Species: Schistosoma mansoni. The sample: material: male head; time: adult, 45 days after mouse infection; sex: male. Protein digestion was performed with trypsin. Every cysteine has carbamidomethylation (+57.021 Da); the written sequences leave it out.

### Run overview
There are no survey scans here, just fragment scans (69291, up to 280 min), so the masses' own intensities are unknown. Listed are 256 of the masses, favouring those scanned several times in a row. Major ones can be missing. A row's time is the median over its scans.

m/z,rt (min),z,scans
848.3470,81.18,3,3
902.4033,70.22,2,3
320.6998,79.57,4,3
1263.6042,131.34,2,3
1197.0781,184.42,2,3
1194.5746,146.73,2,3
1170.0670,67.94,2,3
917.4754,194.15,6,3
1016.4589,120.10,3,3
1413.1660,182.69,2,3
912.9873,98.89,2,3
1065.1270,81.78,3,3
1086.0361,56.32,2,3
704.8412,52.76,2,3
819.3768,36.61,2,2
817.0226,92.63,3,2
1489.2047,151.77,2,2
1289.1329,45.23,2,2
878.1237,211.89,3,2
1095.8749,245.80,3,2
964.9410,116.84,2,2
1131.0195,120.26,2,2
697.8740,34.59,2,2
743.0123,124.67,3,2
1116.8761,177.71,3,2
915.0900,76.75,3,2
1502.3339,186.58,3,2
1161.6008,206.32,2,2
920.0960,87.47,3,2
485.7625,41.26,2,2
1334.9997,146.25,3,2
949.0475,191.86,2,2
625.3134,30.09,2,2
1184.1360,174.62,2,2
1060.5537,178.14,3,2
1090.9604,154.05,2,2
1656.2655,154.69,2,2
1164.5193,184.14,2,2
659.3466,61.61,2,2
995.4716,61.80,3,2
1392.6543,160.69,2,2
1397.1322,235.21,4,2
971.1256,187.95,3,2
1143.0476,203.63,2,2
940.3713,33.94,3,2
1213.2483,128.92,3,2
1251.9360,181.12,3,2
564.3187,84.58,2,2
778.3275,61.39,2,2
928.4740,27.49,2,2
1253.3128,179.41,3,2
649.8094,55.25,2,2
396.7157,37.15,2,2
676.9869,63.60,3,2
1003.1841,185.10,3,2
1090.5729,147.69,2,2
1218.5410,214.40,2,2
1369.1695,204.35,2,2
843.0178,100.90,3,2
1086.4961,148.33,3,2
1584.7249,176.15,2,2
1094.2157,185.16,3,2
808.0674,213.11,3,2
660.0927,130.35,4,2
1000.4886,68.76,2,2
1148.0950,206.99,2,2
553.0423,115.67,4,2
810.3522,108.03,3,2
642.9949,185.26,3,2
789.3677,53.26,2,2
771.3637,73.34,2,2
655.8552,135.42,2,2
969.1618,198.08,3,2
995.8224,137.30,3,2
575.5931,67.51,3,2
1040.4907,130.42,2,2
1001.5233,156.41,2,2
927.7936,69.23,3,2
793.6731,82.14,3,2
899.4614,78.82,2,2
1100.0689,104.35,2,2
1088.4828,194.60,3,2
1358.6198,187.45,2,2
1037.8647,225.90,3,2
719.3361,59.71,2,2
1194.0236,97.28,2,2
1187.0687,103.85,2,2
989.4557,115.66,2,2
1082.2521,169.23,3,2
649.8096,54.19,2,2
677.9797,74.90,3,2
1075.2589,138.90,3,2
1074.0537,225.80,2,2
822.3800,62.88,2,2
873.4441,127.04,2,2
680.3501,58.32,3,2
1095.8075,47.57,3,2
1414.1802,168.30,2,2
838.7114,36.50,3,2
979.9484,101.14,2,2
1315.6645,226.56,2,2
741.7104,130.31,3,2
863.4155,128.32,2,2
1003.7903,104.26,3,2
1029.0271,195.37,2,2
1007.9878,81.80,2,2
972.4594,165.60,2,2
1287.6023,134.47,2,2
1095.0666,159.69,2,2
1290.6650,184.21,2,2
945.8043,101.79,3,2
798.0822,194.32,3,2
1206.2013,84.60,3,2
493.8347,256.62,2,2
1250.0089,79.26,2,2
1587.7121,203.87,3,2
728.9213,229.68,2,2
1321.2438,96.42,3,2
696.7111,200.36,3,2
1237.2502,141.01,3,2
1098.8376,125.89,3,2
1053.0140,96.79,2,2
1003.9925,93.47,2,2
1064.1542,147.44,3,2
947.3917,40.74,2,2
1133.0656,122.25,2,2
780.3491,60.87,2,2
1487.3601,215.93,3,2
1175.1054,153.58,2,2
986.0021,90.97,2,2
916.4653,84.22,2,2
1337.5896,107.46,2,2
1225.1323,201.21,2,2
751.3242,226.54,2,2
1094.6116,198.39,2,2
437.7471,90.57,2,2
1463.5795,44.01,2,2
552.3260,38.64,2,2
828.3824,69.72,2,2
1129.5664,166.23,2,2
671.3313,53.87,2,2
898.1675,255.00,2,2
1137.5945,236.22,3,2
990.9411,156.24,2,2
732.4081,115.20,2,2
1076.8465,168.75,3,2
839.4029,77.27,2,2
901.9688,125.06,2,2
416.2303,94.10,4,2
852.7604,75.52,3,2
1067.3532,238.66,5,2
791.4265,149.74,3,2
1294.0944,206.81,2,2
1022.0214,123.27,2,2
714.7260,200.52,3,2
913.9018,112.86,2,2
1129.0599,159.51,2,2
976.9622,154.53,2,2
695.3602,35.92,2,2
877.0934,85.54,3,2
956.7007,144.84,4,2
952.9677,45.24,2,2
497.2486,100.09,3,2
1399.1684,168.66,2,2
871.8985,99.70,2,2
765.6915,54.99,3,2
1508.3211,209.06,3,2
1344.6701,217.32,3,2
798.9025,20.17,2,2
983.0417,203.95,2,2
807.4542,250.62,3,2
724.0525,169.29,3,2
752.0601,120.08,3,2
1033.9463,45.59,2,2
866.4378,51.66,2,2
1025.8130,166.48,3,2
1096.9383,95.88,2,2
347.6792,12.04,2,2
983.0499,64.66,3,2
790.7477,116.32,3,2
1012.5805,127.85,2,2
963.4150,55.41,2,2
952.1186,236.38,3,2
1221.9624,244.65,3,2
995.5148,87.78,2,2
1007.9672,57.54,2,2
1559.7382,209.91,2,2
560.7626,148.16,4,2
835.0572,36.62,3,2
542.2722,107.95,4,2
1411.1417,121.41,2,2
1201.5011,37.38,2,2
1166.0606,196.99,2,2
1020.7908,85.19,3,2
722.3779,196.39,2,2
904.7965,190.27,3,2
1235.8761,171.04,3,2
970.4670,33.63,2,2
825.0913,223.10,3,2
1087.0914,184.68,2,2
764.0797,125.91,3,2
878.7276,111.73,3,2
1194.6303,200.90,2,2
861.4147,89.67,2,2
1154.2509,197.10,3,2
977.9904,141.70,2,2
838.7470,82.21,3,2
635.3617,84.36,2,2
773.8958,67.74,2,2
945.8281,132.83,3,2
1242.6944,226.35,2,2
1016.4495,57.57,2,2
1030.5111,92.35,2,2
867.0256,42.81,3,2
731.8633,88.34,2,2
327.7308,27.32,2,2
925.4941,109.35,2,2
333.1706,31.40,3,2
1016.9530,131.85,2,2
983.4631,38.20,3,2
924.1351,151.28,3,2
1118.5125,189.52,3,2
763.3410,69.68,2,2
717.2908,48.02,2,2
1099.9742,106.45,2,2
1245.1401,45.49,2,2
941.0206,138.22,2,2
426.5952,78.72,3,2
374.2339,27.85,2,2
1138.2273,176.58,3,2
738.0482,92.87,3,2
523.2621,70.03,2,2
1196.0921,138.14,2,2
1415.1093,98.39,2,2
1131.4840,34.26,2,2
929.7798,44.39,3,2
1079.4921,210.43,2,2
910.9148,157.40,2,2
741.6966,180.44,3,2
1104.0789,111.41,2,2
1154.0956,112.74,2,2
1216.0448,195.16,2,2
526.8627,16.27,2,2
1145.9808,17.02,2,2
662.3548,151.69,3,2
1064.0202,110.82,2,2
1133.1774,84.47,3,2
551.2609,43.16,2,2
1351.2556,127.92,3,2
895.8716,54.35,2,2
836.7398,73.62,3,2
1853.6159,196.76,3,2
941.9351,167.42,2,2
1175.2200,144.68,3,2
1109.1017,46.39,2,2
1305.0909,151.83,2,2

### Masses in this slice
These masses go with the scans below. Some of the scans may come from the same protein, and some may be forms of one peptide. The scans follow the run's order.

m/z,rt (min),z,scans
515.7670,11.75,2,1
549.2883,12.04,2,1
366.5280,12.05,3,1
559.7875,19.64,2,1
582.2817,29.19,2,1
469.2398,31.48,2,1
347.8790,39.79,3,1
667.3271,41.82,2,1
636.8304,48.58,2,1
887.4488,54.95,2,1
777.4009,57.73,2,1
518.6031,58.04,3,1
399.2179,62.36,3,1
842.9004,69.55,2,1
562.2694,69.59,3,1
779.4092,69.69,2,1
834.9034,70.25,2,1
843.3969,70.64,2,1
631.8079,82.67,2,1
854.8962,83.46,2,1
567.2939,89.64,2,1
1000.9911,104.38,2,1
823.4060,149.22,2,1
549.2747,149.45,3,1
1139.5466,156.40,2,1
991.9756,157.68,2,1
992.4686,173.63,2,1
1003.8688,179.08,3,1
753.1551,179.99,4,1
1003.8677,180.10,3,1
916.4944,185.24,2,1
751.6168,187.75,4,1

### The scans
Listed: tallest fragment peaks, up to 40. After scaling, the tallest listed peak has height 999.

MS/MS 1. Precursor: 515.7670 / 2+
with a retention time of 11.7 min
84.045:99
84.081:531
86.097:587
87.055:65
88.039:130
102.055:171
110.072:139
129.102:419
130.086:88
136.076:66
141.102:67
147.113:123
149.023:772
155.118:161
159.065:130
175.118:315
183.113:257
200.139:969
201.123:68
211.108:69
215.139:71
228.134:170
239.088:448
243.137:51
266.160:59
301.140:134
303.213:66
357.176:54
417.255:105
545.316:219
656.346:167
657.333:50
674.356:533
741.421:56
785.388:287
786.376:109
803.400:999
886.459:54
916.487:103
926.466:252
Possible peptides: {"NLEEQNKR": "near certain, 99%"}
Protein: Paramyosin (A0A3Q0KIL4)
Matched peaks: y1 at 175.118; y2 at 303.213; y3 at 417.255; y4 at 545.316; y5 at 674.356; y6 at 803.400; y7 at 916.487; b2 at 228.134; b3 at 357.176; y5-H2O at 656.346; y5-NH3 at 657.333; y6-H2O at 785.388; y6-NH3 at 786.376; b2-NH3 at 211.108; a1 at 87.055; a2 at 200.139; immonium E-H2O at 84.045; immonium K-NH3 at 84.081; immonium L/I at 86.097; immonium E at 102.055

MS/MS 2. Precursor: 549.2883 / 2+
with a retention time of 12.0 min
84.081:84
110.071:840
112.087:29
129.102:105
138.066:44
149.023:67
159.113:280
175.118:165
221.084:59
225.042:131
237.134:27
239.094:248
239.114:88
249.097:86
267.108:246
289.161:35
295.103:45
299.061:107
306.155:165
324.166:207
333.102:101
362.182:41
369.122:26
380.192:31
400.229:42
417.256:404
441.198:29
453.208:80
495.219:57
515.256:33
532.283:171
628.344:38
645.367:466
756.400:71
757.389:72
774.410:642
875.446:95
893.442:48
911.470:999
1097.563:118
Possible peptides: {"SVHEIDKNR": "near certain, 99%"}
Protein: Paramyosin (A0A3Q0KIL4)
Matched peaks: y1 at 175.118; y2 at 289.161; y3 at 417.256; y4 at 532.283; y5 at 645.367; y6 at 774.410; y7 at 911.470; b3 at 324.166; b4 at 453.208; y3-NH3 at 400.229; y4-NH3 at 515.256; y5-NH3 at 628.344; y6-H2O at 756.400; y6-NH3 at 757.389; b3-H2O at 306.155; a2 at 159.113; parent at 1097.563; internal-VH at 237.134; internal-HE-CO at 239.114; internal-HE-H2O at 249.097; internal-HE at 267.108; internal-HEI-H2O at 362.182; internal-HEI at 380.192; internal-HEID at 495.219; immonium K-NH3 at 84.081; immonium H at 110.071; immonium R-NH3 at 112.087

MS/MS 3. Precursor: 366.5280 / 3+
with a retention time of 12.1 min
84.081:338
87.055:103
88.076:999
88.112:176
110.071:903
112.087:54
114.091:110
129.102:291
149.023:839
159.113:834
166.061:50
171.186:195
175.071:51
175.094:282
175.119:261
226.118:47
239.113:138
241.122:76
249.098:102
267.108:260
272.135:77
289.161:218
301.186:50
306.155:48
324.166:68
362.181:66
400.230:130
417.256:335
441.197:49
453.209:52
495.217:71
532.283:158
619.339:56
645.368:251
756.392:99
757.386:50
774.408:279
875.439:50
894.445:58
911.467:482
Same neutral mass as scan 2, in a different charge state and at about the same time. Shared peaks include scan 2's b4, y1, y2, y3, y4, y5, y6 and y7.
Possible peptides: {"SVHEIDKNR": "near certain, 99%"}
Protein: Paramyosin (A0A3Q0KIL4)
Matched peaks: y1 at 175.119; y2 at 289.161; y3 at 417.256; y4 at 532.283; y5 at 645.368; y6 at 774.408; y7 at 911.467; b3 at 324.166; b4 at 453.209; y2-NH3 at 272.135; y3-NH3 at 400.230; y6-H2O at 756.392; y6-NH3 at 757.386; y7-NH3 at 894.445; b3-H2O at 306.155; a2 at 159.113; internal-HE-CO at 239.113; internal-HE-H2O at 249.098; internal-HE at 267.108; internal-HEID at 495.217; immonium K-NH3 at 84.081; immonium N at 87.055; immonium H at 110.071; immonium R-NH3 at 112.087

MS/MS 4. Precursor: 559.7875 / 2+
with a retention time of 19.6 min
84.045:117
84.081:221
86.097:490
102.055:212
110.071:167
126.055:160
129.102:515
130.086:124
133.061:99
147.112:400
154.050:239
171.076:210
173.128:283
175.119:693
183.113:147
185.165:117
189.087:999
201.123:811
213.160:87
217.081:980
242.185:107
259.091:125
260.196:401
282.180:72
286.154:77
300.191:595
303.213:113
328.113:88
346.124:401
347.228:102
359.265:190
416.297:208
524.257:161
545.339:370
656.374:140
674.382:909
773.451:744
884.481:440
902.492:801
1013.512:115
Possible peptides: {"SEEVEELKR": "near certain, 99%"}
Protein: Paramyosin (A0A3Q0KIL4)
Matched peaks: y1 at 175.119; y2 at 303.213; y3 at 416.297; y4 at 545.339; y5 at 674.382; y6 at 773.451; y7 at 902.492; b2 at 217.081; b3 at 346.124; y5-H2O at 656.374; y7-H2O at 884.481; b3-H2O at 328.113; a2 at 189.087; internal-LK at 242.185; internal-EE at 259.091; immonium E-H2O at 84.045; immonium K-NH3 at 84.081; immonium L/I at 86.097; immonium E at 102.055

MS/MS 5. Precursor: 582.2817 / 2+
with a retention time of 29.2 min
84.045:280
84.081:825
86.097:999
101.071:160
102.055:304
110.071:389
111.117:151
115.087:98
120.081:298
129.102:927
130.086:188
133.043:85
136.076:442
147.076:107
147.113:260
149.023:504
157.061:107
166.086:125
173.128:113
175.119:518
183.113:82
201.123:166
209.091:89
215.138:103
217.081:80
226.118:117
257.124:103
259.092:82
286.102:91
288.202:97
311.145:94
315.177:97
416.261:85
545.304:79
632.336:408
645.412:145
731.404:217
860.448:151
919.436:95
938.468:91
Possible peptides: {"SSQ[Deamidated]EVSELQR": "very likely, 95%"}
Protein: Paramyosin (A0A3Q0KIL4)
Matched peaks: y1 at 175.119; y3 at 416.261; y4 at 545.304; y5 at 632.336; y6 at 731.404; y7 at 860.448; b2-H2O at 157.061; b3-H2O at 286.102; a2 at 147.076; immonium E-H2O at 84.045; immonium L/I at 86.097; immonium Q at 101.071; immonium E at 102.055

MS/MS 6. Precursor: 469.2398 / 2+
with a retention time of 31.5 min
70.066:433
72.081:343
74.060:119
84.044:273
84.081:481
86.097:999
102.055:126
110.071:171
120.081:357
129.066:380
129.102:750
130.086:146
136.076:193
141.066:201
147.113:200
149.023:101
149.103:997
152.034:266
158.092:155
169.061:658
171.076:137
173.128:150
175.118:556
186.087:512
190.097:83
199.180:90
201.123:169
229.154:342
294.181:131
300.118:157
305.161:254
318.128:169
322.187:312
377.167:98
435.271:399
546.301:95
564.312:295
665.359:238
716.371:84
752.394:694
Possible peptides: {"GQSTEIFR": "near certain, 99%"}
Protein: Paramyosin (A0A3Q0KIL4)
Matched peaks: y1 at 175.118; y2 at 322.187; y3 at 435.271; y4 at 564.312; y5 at 665.359; y6 at 752.394; b2 at 186.087; y2-NH3 at 305.161; y4-H2O at 546.301; b2-NH3 at 169.061; a2 at 158.092; internal-STE-H2O at 300.118; internal-STE at 318.128; immonium T at 74.060; immonium E-H2O at 84.044; immonium L/I at 86.097; immonium E at 102.055; immonium F at 120.081

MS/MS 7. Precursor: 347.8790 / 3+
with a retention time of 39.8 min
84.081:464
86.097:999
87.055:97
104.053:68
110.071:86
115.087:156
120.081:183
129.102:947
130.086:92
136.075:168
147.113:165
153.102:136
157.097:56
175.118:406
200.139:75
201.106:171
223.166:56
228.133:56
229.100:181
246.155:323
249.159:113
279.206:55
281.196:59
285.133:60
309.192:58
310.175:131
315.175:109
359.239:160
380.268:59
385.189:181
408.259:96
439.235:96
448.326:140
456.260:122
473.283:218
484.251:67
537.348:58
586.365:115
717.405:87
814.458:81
Possible peptides: {"VKPMLNIAR": "near certain, 99%"}
Protein: Paramyosin (A0A3Q0KIL4)
Matched peaks: y1 at 175.118; y2 at 246.155; y3 at 359.239; y4 at 473.283; y5 at 586.365; y6 at 717.405; y7 at 814.458; b4 at 456.260; b4-NH3 at 439.235; immonium K-NH3 at 84.081; immonium L/I at 86.097; immonium N at 87.055; immonium M at 104.053

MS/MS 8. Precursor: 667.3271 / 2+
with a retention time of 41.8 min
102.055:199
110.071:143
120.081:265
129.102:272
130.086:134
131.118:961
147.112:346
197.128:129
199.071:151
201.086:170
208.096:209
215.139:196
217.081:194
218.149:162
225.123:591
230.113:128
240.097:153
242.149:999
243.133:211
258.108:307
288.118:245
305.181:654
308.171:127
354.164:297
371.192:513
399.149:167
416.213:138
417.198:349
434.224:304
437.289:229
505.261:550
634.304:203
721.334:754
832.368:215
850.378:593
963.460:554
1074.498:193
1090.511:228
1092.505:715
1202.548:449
Possible peptides: {"IQELESEAESAK": "near certain, 99%"}
Protein: Paramyosin (A0A3Q0KIL4)
Matched peaks: y1 at 147.112; y2 at 218.149; y3 at 305.181; y4 at 434.224; y5 at 505.261; y6 at 634.304; y7 at 721.334; y8 at 850.378; y9 at 963.460; y10 at 1092.505; b2 at 242.149; b3 at 371.192; y1-H2O at 129.102; y1-NH3 at 130.086; y4-H2O at 416.213; y4-NH3 at 417.198; y8-H2O at 832.368; y10-H2O at 1074.498; y11-H2O at 1202.548; b2-NH3 at 225.123; b3-NH3 at 354.164; internal-ES-H2O at 199.071; internal-EA at 201.086; internal-EL-CO at 215.139; internal-ES at 217.081; internal-QE-CO at 230.113; internal-QE-H2O at 240.097; internal-EL at 243.133; internal-QE at 258.108; internal-SEA at 288.118; immonium E at 102.055

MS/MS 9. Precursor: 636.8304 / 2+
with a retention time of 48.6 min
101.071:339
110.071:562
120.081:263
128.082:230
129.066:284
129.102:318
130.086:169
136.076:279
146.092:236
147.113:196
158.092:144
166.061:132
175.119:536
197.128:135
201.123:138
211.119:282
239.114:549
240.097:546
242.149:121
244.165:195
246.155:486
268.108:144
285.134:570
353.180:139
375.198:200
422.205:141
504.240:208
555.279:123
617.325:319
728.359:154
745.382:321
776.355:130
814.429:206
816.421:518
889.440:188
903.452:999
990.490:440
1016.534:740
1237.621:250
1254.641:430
Possible peptides: {"QQLSAQLEEAR": "near certain, 99%"}
Protein: Paramyosin (A0A3Q0KIL4)
Matched peaks: y1 at 175.119; y2 at 246.155; y3 at 375.198; y4 at 504.240; y5 at 617.325; y6 at 745.382; y7 at 816.421; y8 at 903.452; y9 at 1016.534; y1-NH3 at 158.092; y6-NH3 at 728.359; b2-H2O at 239.114; b2-NH3 at 240.097; b3-NH3 at 353.180; a1 at 101.071; internal-LS at 201.123; internal-QL at 242.149

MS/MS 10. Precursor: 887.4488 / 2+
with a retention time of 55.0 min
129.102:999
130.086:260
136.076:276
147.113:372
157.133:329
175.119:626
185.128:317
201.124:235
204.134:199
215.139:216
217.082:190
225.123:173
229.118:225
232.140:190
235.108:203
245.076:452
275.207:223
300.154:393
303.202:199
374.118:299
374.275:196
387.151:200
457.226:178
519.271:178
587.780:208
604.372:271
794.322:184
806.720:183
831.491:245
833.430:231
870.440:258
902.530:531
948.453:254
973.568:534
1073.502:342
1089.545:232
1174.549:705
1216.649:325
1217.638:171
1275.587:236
Possible peptides: {"LADEEDQAANLTEVKK": "near certain, 99%"}
Protein: Paramyosin (A0A3Q0KIL4)
Matched peaks: y1 at 147.113; y2 at 275.207; y3 at 374.275; y5 at 604.372; y7 at 831.491; y8 at 902.530; y9 at 973.568; y11 at 1216.649; b2 at 185.128; b3 at 300.154; y1-H2O at 129.102; y1-NH3 at 130.086; a2 at 157.133; internal-DEE at 374.118

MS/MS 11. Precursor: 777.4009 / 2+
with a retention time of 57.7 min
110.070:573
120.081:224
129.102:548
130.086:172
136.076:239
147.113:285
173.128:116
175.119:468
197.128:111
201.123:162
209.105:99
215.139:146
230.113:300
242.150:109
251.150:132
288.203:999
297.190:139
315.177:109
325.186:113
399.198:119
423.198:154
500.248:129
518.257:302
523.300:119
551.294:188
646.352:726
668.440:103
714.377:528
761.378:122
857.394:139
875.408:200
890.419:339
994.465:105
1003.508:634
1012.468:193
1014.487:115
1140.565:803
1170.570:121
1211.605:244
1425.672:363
Possible peptides: {"AGTLAHLEDLRDDK": "near certain, 99%"}
Protein: Paramyosin (A0A3Q0KIL4)
Matched peaks: y1 at 147.113; y5 at 646.352; y6 at 761.378; y7 at 890.419; y8 at 1003.508; y9 at 1140.565; y10 at 1211.605; b3 at 230.113; b6 at 551.294; y1-H2O at 129.102; y1-NH3 at 130.086; b4-H2O at 325.186; a6 at 523.300; internal-TL-H2O at 197.128; internal-AH at 209.105; internal-TL at 215.139; internal-HL at 251.150; internal-DLRD at 500.248; immonium H at 110.070

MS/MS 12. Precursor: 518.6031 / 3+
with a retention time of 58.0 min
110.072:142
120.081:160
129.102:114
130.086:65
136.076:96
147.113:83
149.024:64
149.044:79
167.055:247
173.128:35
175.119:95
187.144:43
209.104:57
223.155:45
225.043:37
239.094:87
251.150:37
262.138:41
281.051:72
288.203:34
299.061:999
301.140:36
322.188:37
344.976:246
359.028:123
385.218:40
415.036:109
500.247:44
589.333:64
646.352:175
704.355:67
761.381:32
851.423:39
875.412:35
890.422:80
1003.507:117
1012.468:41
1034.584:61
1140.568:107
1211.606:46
The same neutral mass as scan 11, in a different charge state and at about the same time. Recurring here: scan 11's y1, y5, y6, y7, y8, y9 and y10.
Possible peptides: {"AGTLAHLEDLRDDK": "near certain, 99%"}
Protein: Paramyosin (A0A3Q0KIL4)
Matched peaks: y1 at 147.113; y2 at 262.138; y5 at 646.352; y6 at 761.381; y7 at 890.422; y8 at 1003.507; y9 at 1140.568; y10 at 1211.606; b13 2+ at 704.355; y1-H2O at 129.102; y1-NH3 at 130.086; internal-LAH at 322.188; internal-DLR at 385.218; internal-DLRD at 500.247; immonium H at 110.072

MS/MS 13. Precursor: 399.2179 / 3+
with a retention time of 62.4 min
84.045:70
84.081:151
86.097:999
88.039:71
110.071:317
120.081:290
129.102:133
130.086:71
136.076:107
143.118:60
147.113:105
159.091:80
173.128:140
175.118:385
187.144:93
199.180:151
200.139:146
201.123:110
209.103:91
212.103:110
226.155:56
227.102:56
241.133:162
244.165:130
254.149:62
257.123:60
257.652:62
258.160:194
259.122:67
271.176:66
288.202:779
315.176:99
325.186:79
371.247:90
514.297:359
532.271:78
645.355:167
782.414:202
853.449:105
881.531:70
Relative to scan 11, this peptide measures about 358.16 Da lighter. Moved by the same mass: scan 11's y5 to 288.202 (y2 here), y7 to 532.271 (y4 here), y8 to 645.355 (y5 here), y9 to 782.414 (y6 here), y10 to 853.449 (y7 here).
Possible peptides: {"AGTLAHLEDLR": "near certain, 99%"}
Protein: Paramyosin (A0A3Q0KIL4)
Matched peaks: y1 at 175.118; y2 at 288.202; y4 at 532.271; y5 at 645.355; y6 at 782.414; y7 at 853.449; y2-NH3 at 271.176; b3-H2O at 212.103; b4-H2O at 325.186; internal-AH at 209.103; immonium E-H2O at 84.045; immonium L/I at 86.097; immonium D at 88.039; immonium H at 110.071

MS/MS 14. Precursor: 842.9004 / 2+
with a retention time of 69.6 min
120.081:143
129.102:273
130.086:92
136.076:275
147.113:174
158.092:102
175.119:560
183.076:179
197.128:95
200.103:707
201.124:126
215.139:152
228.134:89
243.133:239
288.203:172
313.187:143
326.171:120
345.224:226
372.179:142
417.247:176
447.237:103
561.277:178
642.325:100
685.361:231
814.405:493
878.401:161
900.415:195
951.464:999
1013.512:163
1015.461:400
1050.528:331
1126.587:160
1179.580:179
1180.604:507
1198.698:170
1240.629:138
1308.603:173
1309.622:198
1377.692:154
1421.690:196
Possible peptides: {"AQLEEVHEQM[Oxidation]EGLR": "near certain, 99%"}
Protein: Paramyosin (A0A3Q0KIL4)
Matched peaks: y1 at 175.119; y2 at 288.203; y3 at 345.224; y7 at 878.401; y8 at 1015.461; b2 at 200.103; b3 at 313.187; y1-NH3 at 158.092; y6-CH4SO at 685.361; y7-CH4SO at 814.405; y8-CH4SO at 951.464; y9-CH4SO at 1050.528; y10-CH4SO at 1179.580; b2-NH3 at 183.076; internal-LEE at 372.179

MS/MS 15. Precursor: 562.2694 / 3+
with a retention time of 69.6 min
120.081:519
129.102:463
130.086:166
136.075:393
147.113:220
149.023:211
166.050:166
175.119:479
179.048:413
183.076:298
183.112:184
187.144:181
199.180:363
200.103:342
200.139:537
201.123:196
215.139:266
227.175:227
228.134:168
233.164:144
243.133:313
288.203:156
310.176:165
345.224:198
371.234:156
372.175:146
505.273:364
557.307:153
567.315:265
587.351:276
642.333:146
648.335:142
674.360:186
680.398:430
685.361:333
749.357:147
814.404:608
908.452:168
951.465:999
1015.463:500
Same neutral mass as scan 14, in a different charge state and at about the same time. The peaks in common include that scan's b2, y1, y2, y3 and y8.
Possible peptides: {"AQLEEVHEQM[Oxidation]EGLR": "very likely, 90%"}
Protein: Paramyosin (A0A3Q0KIL4)
Matched peaks: y1 at 175.119; y2 at 288.203; y3 at 345.224; y6 at 749.357; y8 at 1015.463; b2 at 200.103; y5-CH4SO at 557.307; y6-CH4SO at 685.361; y7-CH4SO at 814.404; y8-CH4SO at 951.465; b2-NH3 at 183.076

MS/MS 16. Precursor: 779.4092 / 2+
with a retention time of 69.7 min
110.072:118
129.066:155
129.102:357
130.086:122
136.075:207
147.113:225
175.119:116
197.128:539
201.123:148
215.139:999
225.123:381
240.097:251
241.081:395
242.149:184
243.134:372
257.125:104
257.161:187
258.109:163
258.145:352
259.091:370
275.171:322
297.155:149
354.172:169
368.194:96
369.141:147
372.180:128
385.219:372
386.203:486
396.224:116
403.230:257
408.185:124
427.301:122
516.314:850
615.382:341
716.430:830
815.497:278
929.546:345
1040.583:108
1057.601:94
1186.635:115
Possible peptides: {"ELEEQNVTVLQQK": "near certain, 99%"}
Protein: Paramyosin (A0A3Q0KIL4)
Matched peaks: y1 at 147.113; y2 at 275.171; y3 at 403.230; y4 at 516.314; y5 at 615.382; y6 at 716.430; y7 at 815.497; y8 at 929.546; y9 at 1057.601; y10 at 1186.635; b2 at 243.134; b3 at 372.180; y1-H2O at 129.102; y1-NH3 at 130.086; y2-H2O at 257.161; y2-NH3 at 258.145; y3-H2O at 385.219; y3-NH3 at 386.203; b2-H2O at 225.123; a2 at 215.139; internal-VT at 201.123; internal-EQ-H2O at 240.097; internal-EE-H2O at 241.081; internal-LQ at 242.149; internal-QQ at 257.125; internal-EQ at 258.109; internal-EE at 259.091

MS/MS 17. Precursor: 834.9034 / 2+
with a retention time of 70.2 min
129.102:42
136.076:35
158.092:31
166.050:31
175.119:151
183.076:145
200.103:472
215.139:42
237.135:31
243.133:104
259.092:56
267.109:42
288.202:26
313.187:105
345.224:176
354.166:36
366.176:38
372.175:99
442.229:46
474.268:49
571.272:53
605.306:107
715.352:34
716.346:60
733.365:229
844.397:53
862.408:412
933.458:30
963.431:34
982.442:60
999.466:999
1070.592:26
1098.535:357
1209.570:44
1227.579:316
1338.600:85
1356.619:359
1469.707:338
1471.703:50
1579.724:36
Against scan 14, this peptide measures about 15.99 Da lighter. Recurring here: that scan's b2, b3, y1, y2 and y3. Moved by the same mass: that scan's y7 to 862.408, y8 to 999.466.
Possible peptides: {"AQLEEVHEQMEGLR": "near certain, 99%"}
Protein: Paramyosin (A0A3Q0KIL4)
Matched peaks: y1 at 175.119; y2 at 288.202; y3 at 345.224; y4 at 474.268; y5 at 605.306; y6 at 733.365; y7 at 862.408; y8 at 999.466; y9 at 1098.535; y10 at 1227.579; y11 at 1356.619; y12 at 1469.707; b2 at 200.103; b3 at 313.187; b4 at 442.229; b5 at 571.272; y1-NH3 at 158.092; y6-H2O at 715.352; y7-H2O at 844.397; y8-NH3 at 982.442; y10-H2O at 1209.570; y11-H2O at 1338.600; b2-NH3 at 183.076; internal-LE-CO at 215.139; internal-VH at 237.135; internal-LE at 243.133; internal-EE at 259.092; internal-HE at 267.109; internal-LEE-H2O at 354.166; internal-EVH at 366.176; internal-LEE at 372.175

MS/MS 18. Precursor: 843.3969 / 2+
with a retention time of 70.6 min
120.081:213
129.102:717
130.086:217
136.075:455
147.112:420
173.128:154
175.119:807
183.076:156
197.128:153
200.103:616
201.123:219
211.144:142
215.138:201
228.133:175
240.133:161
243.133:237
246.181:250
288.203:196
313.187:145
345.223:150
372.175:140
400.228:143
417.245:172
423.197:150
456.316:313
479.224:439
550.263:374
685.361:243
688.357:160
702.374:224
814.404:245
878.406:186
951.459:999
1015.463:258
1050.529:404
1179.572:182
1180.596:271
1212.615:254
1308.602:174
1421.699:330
Possible peptides: {"AQLEEVHEQM[Oxidation]EGLR with an M+1 precursor": "toss-up, 45%"}
Protein: Paramyosin (A0A3Q0KIL4), if the peptide is right
Matched peaks: y1 at 175.119; y2 at 288.203; y3 at 345.223; y7 at 878.406; y8 at 1015.463; b2 at 200.103; b3 at 313.187; y6-CH4SO at 685.361; y7-CH4SO at 814.404; y8-CH4SO at 951.459; y9-CH4SO at 1050.529; y10-CH4SO at 1179.572; y12-CH4SO at 1421.699; b2-NH3 at 183.076; internal-LEE at 372.175

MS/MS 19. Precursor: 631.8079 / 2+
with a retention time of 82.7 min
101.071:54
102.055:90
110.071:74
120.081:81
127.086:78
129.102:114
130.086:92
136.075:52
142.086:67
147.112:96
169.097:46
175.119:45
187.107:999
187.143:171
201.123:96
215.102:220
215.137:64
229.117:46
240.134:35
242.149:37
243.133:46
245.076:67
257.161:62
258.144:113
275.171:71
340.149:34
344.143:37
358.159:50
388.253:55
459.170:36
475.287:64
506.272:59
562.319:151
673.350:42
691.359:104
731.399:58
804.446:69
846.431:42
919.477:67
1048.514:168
Possible peptides: {"DVEDLESSLQK": "near certain, 99%"}
Protein: Paramyosin (A0A3Q0KIL4)
Matched peaks: y1 at 147.112; y2 at 275.171; y3 at 388.253; y4 at 475.287; y5 at 562.319; y6 at 691.359; y7 at 804.446; y8 at 919.477; y9 at 1048.514; b2 at 215.102; b3 at 344.143; b4 at 459.170; y1-H2O at 129.102; y1-NH3 at 130.086; y2-H2O at 257.161; y2-NH3 at 258.144; y6-H2O at 673.350; a2 at 187.107; internal-SL at 201.123; internal-LE-CO at 215.137; internal-VE at 229.117; internal-LQ at 242.149; internal-LE at 243.133; internal-ED at 245.076; internal-EDL-H2O at 340.149; internal-EDL at 358.159; immonium Q at 101.071; immonium E at 102.055

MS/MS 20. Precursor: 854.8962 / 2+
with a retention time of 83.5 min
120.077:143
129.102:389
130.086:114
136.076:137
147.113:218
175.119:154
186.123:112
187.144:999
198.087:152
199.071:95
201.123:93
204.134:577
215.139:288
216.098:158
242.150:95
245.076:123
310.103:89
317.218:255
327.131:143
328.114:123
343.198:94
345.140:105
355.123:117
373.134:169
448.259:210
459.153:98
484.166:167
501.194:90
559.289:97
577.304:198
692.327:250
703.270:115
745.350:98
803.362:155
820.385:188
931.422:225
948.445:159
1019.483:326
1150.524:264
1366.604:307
Possible peptides: {"TLQSEMAQQDEMIGK": "near certain, 99%"}
Protein: Paramyosin (A0A3Q0KIL4)
Matched peaks: y1 at 147.113; y2 at 204.134; y3 at 317.218; y4 at 448.259; y5 at 577.304; y6 at 692.327; y7 at 820.385; y8 at 948.445; y9 at 1019.483; y10 at 1150.524; y12 at 1366.604; b2 at 215.139; b3 at 343.198; y1-H2O at 129.102; y1-NH3 at 130.086; y2-H2O at 186.123; y5-H2O at 559.289; y7-NH3 at 803.362; y8-NH3 at 931.422; a2 at 187.144; internal-QS-H2O at 198.087; internal-QS at 216.098; internal-LQ at 242.150; internal-DE at 245.076; internal-QSE-H2O at 327.131; internal-QSE at 345.140; internal-QDE-H2O at 355.123; internal-QDE at 373.134; internal-QQDE at 501.194

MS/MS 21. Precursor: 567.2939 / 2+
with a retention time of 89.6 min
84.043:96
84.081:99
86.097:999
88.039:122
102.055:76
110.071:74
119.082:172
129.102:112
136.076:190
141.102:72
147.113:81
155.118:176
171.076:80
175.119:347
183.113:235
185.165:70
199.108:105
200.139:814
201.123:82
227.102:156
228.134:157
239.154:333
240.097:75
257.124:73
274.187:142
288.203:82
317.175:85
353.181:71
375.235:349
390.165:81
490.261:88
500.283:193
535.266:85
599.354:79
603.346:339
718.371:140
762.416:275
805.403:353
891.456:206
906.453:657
Possible peptides: {"NLTSDLDSLR": "near certain, 99%"}
Protein: Paramyosin (A0A3Q0KIL4)
Matched peaks: y1 at 175.119; y2 at 288.203; y3 at 375.235; y4 at 490.261; y5 at 603.346; y6 at 718.371; y7 at 805.403; y8 at 906.453; b2 at 228.134; a2 at 200.139; internal-SL-H2O at 183.113; internal-SL at 201.123; immonium L/I at 86.097; immonium D at 88.039

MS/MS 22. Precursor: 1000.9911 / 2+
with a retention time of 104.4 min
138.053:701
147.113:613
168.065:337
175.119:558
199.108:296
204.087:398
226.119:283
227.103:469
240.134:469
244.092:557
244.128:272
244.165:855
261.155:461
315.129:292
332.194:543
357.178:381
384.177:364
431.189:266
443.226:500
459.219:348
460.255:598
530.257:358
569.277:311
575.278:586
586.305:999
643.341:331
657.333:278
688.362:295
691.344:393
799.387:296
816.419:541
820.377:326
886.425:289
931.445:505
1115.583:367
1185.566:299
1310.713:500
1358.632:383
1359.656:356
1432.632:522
Possible peptides: {"KQSDAINELADQLDQANK": "very likely, 90%"}
Protein: Paramyosin (A0A3Q0KIL4)
Matched peaks: y1 at 147.113; y2 at 261.155; y3 at 332.194; y4 at 460.255; y5 at 575.278; y6 at 688.362; y7 at 816.419; y8 at 931.445; b4 at 459.219; b5 at 530.257; b6 at 643.341; b8 at 886.425; b11 at 1185.566; y2-NH3 at 244.128; y4-NH3 at 443.226; y7-NH3 at 799.387; b2-NH3 at 240.134; internal-NE at 244.092; internal-ADQ at 315.129; internal-INE at 357.178

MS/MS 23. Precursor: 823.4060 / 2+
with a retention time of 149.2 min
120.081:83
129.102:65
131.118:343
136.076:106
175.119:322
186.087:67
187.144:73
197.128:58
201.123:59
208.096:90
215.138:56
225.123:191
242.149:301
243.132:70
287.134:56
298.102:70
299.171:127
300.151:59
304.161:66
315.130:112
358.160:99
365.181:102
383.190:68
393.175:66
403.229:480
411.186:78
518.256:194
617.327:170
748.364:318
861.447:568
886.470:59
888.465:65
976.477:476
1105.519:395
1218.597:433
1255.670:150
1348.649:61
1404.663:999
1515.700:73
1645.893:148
Possible peptides: {"LQGELEDLMVDVER": "near certain, 99%"}
Protein: Paramyosin (A0A3Q0KIL4)
Matched peaks: y1 at 175.119; y2 at 304.161; y3 at 403.229; y4 at 518.256; y5 at 617.327; y6 at 748.364; y7 at 861.447; y8 at 976.477; y9 at 1105.519; y10 at 1218.597; y12 at 1404.663; b2 at 242.149; b3 at 299.171; y2-NH3 at 287.134; y13-NH3 at 1515.700; b2-NH3 at 225.123; b4-NH3 at 411.186; internal-QG at 186.087; internal-EL-CO at 215.138; internal-EL at 243.132; internal-QGE at 315.130; internal-LED at 358.160

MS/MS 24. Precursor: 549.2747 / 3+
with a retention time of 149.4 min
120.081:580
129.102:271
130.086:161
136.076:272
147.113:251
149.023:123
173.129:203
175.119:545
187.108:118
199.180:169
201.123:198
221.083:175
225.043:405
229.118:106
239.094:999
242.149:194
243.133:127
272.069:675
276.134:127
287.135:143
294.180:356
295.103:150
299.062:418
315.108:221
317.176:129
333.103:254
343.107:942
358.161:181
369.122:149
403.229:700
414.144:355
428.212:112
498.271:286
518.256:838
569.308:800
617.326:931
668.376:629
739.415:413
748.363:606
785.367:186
The same neutral mass as scan 23, in a different charge state and at about the same time. The peaks in common include that scan's b2, y1, y3, y4, y5 and y6.
Possible peptides: {"LQGELEDLMVDVER": "near certain, 99%"}
Protein: Paramyosin (A0A3Q0KIL4)
Matched peaks: y1 at 175.119; y3 at 403.229; y4 at 518.256; y5 at 617.326; y6 at 748.363; b2 at 242.149; b4 at 428.212; b7 at 785.367; y2-NH3 at 287.135; internal-LED at 358.161

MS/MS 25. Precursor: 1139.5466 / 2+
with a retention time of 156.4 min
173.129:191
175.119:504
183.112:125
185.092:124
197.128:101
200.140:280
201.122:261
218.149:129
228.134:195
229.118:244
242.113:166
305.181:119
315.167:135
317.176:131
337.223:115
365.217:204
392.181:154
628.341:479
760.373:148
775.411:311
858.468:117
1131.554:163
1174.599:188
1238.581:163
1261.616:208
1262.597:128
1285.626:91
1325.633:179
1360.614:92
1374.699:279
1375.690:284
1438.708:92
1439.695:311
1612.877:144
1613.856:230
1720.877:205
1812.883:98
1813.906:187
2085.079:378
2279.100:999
Possible peptides: {"NLTSDLDSLRETLEEEQSAK": "toss-up, 60%"}
Protein: Paramyosin (A0A3Q0KIL4), if the peptide is right
Matched peaks: y2 at 218.149; y3 at 305.181; y13 2+ at 760.373; b2 at 228.134; y2-NH3 at 201.122; a2 at 200.140

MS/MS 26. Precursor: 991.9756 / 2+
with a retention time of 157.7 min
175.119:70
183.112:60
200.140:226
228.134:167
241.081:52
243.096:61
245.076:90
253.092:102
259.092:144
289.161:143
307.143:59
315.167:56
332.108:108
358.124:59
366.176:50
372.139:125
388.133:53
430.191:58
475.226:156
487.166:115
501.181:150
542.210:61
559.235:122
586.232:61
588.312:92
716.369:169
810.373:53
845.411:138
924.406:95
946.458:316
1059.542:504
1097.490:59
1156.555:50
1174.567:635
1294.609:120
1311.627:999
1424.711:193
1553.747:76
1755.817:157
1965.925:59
Possible peptides: {"NLSDEIHDLTEQLGEGGR": "near certain, 99%"}
Protein: Paramyosin (A0A3Q0KIL4)
Matched peaks: y1 at 175.119; y3 at 289.161; y5 at 475.226; y6 at 588.312; y7 at 716.369; y8 at 845.411; y9 at 946.458; y10 at 1059.542; y11 at 1174.567; y12 at 1311.627; y13 at 1424.711; y14 at 1553.747; y16 at 1755.817; b2 at 228.134; b3 at 315.167; b4 at 430.191; b5 at 559.235; b8 at 924.406; y11-H2O at 1156.555; y12-NH3 at 1294.609; b5-NH3 at 542.210; a2 at 200.140; internal-DE at 245.076; internal-HD at 253.092; internal-SDE at 332.108; internal-IHD at 366.176

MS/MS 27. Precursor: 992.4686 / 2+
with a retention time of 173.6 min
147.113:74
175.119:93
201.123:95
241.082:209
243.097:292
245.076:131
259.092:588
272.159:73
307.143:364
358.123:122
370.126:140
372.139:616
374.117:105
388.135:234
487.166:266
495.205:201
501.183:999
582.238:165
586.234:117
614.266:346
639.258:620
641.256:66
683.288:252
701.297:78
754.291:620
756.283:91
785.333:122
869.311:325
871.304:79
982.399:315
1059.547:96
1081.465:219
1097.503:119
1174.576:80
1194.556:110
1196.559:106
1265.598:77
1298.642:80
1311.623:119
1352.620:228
Possible peptides: {"NLSDEIHDLTEQLGEGGR with an M+1 precursor": "long shot, 25%", "N[Deamidated]LSDEIHDLTEQLGEGGR": "long shot, 25%"}
The extra dalton could be deamidation or an isotope peak.
Protein: Paramyosin (A0A3Q0KIL4), if the peptide is right
Matched peaks, taking the likeliest candidate: y1 at 175.119; y10 at 1059.547; y11 at 1174.576; y12 at 1311.623

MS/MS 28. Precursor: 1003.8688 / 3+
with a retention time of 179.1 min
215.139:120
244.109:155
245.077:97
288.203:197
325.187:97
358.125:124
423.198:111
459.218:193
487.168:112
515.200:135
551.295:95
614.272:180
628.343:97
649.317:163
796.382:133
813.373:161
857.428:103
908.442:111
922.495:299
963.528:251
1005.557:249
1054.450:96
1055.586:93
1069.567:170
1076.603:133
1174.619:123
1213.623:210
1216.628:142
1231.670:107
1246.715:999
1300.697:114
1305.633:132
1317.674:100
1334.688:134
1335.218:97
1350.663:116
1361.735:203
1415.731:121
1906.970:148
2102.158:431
Possible peptides: {"AGTLAHLEDLRDDKLN[Deamidated]GIISLFQAEIR": "very likely, 90%"}
Protein: Paramyosin (A0A3Q0KIL4)
Matched peaks: y2 at 288.203; y8 at 963.528; y9 at 1076.603; y11 at 1246.715; y12 at 1361.735; y18 at 2102.158; b6 at 551.295; b9 at 908.442; b4-H2O at 325.187

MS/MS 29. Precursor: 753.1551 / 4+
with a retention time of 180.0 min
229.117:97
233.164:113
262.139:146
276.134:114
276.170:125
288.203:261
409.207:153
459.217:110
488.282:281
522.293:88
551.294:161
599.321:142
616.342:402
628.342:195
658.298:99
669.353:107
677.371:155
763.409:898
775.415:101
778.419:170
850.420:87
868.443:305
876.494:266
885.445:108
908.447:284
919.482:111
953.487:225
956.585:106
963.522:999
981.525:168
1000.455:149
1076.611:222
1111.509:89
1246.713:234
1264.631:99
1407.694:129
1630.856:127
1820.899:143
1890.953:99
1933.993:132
The same neutral mass as scan 28, at another charge. Shared peaks include that scan's b6, b9, y2, y8, y9 and y11.
Possible peptides: {"AGTLAHLEDLRDDKLN[Deamidated]GIISLFQAEIR": "very likely, 85%"}
Protein: Paramyosin (A0A3Q0KIL4)
Matched peaks: y2 at 288.203; y4 at 488.282; y5 at 616.342; y6 at 763.409; y7 at 876.494; y8 at 963.522; y9 at 1076.611; y11 at 1246.713; b6 at 551.294; b9 at 908.447; b13 at 1407.694; b17 at 1820.899; b18 at 1933.993; b8-H2O at 775.415; b15-H2O at 1630.856; internal-DL at 229.117; internal-FQ at 276.134

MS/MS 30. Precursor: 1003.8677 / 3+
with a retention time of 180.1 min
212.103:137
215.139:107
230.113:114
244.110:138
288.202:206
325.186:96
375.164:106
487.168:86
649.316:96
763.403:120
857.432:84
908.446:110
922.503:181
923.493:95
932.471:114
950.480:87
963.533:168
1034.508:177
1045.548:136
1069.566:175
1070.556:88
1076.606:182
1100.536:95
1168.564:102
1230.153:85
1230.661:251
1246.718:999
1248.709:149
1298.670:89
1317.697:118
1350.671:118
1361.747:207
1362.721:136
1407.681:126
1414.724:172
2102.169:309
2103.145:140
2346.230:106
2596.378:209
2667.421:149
The same precursor as scan 28. Recurring here: that scan's b9, y2, y8, y9, y11, y12 and y18.
Possible peptides: {"AGTLAHLEDLRDDKLN[Deamidated]GIISLFQAEIR": "near certain, 98%"}
Protein: Paramyosin (A0A3Q0KIL4)
Matched peaks: y2 at 288.202; y6 at 763.403; y8 at 963.533; y9 at 1076.606; y11 at 1246.718; y12 at 1361.747; y18 at 2102.169; y20 at 2346.230; y21 2+ at 1230.153; y22 at 2596.378; y22 2+ at 1298.670; y23 at 2667.421; b3 at 230.113; b9 at 908.446; b13 at 1407.681; b3-H2O at 212.103; b4-H2O at 325.186; internal-TL at 215.139

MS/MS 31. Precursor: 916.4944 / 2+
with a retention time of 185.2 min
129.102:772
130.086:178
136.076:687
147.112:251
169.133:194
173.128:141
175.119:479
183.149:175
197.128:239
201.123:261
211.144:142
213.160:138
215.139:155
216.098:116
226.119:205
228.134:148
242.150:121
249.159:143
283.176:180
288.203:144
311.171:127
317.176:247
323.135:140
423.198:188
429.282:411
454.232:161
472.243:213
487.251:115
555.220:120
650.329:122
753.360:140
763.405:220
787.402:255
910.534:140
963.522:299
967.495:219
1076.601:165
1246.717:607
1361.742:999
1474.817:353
Compared with scan 30, this peptide measures about 1177.61 Da lighter. Shared peaks include that scan's y2, y6, y8, y9 and y11.
Possible peptides: {"DDKLNGIISLFQAEIR": "very likely, 90%"}
Protein: Paramyosin (A0A3Q0KIL4)
Matched peaks: y1 at 175.119; y2 at 288.203; y6 at 763.405; y8 at 963.522; y9 at 1076.601; y11 at 1246.717; b4 at 472.243; b4-H2O at 454.232

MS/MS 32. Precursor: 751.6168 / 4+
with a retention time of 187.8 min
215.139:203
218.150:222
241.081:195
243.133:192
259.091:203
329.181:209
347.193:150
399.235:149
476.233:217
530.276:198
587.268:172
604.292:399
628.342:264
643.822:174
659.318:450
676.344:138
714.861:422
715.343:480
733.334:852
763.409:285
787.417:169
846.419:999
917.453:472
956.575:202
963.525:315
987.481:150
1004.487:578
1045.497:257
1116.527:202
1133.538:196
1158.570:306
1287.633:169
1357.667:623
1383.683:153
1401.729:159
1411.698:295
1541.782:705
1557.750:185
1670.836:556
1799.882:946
Possible peptides: {"RLEMEKEELQAALEEAESALEQEEAK": "near certain, 99%"}
Protein: Paramyosin (A0A3Q0KIL4)
Matched peaks: y2 at 218.150; y3 at 347.193; y4 at 476.233; y5 at 604.292; y6 at 733.334; y7 at 846.419; y8 at 917.453; y9 at 1004.487; y10 at 1133.538; b3 at 399.235; b4 at 530.276; b5 at 659.318; b6 at 787.417; b8 at 1045.497; b9 at 1158.570; b10 2+ at 643.822; b11 at 1357.667; b12 2+ at 714.861; b13 at 1541.782; b14 at 1670.836; b15 at 1799.882; y3-H2O at 329.181; y5-NH3 at 587.268; b12-NH3 at 1411.698; internal-LE-CO at 215.139; internal-EE-H2O at 241.081; internal-LE at 243.133; internal-EE at 259.091

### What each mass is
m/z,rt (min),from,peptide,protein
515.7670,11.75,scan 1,NLEEQNKR,Paramyosin (A0A3Q0KIL4)
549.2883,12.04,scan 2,SVHEIDKNR,Paramyosin (A0A3Q0KIL4)
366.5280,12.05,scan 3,SVHEIDKNR,Paramyosin (A0A3Q0KIL4)
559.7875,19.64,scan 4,SEEVEELKR,Paramyosin (A0A3Q0KIL4)
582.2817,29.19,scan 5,SSQ[Deamidated]EVSELQR,Paramyosin (A0A3Q0KIL4)
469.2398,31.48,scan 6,GQSTEIFR,Paramyosin (A0A3Q0KIL4)
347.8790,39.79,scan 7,VKPMLNIAR,Paramyosin (A0A3Q0KIL4)
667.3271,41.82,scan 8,IQELESEAESAK,Paramyosin (A0A3Q0KIL4)
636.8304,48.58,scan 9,QQLSAQLEEAR,Paramyosin (A0A3Q0KIL4)
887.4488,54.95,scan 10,LADEEDQAANLTEVKK,Paramyosin (A0A3Q0KIL4)
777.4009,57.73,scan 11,AGTLAHLEDLRDDK,Paramyosin (A0A3Q0KIL4)
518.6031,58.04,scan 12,AGTLAHLEDLRDDK,Paramyosin (A0A3Q0KIL4)
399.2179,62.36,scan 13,AGTLAHLEDLR,Paramyosin (A0A3Q0KIL4)
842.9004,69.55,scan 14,AQLEEVHEQM[Oxidation]EGLR,Paramyosin (A0A3Q0KIL4)
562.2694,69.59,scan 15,AQLEEVHEQM[Oxidation]EGLR,Paramyosin (A0A3Q0KIL4)
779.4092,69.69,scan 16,ELEEQNVTVLQQK,Paramyosin (A0A3Q0KIL4)
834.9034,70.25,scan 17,AQLEEVHEQMEGLR,Paramyosin (A0A3Q0KIL4)
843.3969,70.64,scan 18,AQLEEVHEQM[Oxidation]EGLR with an M+1 precursor (only a guess),"Paramyosin (A0A3Q0KIL4), if the peptide is right"
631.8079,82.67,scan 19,DVEDLESSLQK,Paramyosin (A0A3Q0KIL4)
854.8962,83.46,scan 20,TLQSEMAQQDEMIGK,Paramyosin (A0A3Q0KIL4)
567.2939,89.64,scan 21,NLTSDLDSLR,Paramyosin (A0A3Q0KIL4)
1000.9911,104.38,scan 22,KQSDAINELADQLDQANK,Paramyosin (A0A3Q0KIL4)
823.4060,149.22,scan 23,LQGELEDLMVDVER,Paramyosin (A0A3Q0KIL4)
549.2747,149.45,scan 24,LQGELEDLMVDVER,Paramyosin (A0A3Q0KIL4)
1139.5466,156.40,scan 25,NLTSDLDSLRETLEEEQSAK (uncertain),"Paramyosin (A0A3Q0KIL4), if the peptide is right"
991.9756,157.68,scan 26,NLSDEIHDLTEQLGEGGR,Paramyosin (A0A3Q0KIL4)
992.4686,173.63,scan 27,NLSDEIHDLTEQLGEGGR with an M+1 precursor (only a guess),"Paramyosin (A0A3Q0KIL4), if the peptide is right"
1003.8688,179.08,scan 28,AGTLAHLEDLRDDKLN[Deamidated]GIISLFQAEIR,Paramyosin (A0A3Q0KIL4)
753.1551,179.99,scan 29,AGTLAHLEDLRDDKLN[Deamidated]GIISLFQAEIR,Paramyosin (A0A3Q0KIL4)
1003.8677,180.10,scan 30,AGTLAHLEDLRDDKLN[Deamidated]GIISLFQAEIR,Paramyosin (A0A3Q0KIL4)
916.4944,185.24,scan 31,DDKLNGIISLFQAEIR,Paramyosin (A0A3Q0KIL4)
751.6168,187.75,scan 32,RLEMEKEELQAALEEAESALEQEEAK,Paramyosin (A0A3Q0KIL4)

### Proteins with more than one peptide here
- Scans 1, 2, 3, 4, 5, 6, 7, 8, 9, 10, 11, 12, 13, 14, 15, 16, 17, 19, 20, 21, 22, 23, 24, 26, 28, 29, 30, 31 and 32: 22 peptides of Paramyosin (A0A3Q0KIL4). These scans cover residues 753-779, 822-830, 858-870, 912-927, 939-949, 963-977, 984-991, 1181-1198, 1266-1275, 1292-1302, 1321-1330, 1369-1377, 1383-1394, 1407-1420, 1462-1469, 1472-1485, 1490-1516 and 1518-1543 of its 1946 residues. Scans 18, 25 and 27 may belong here too.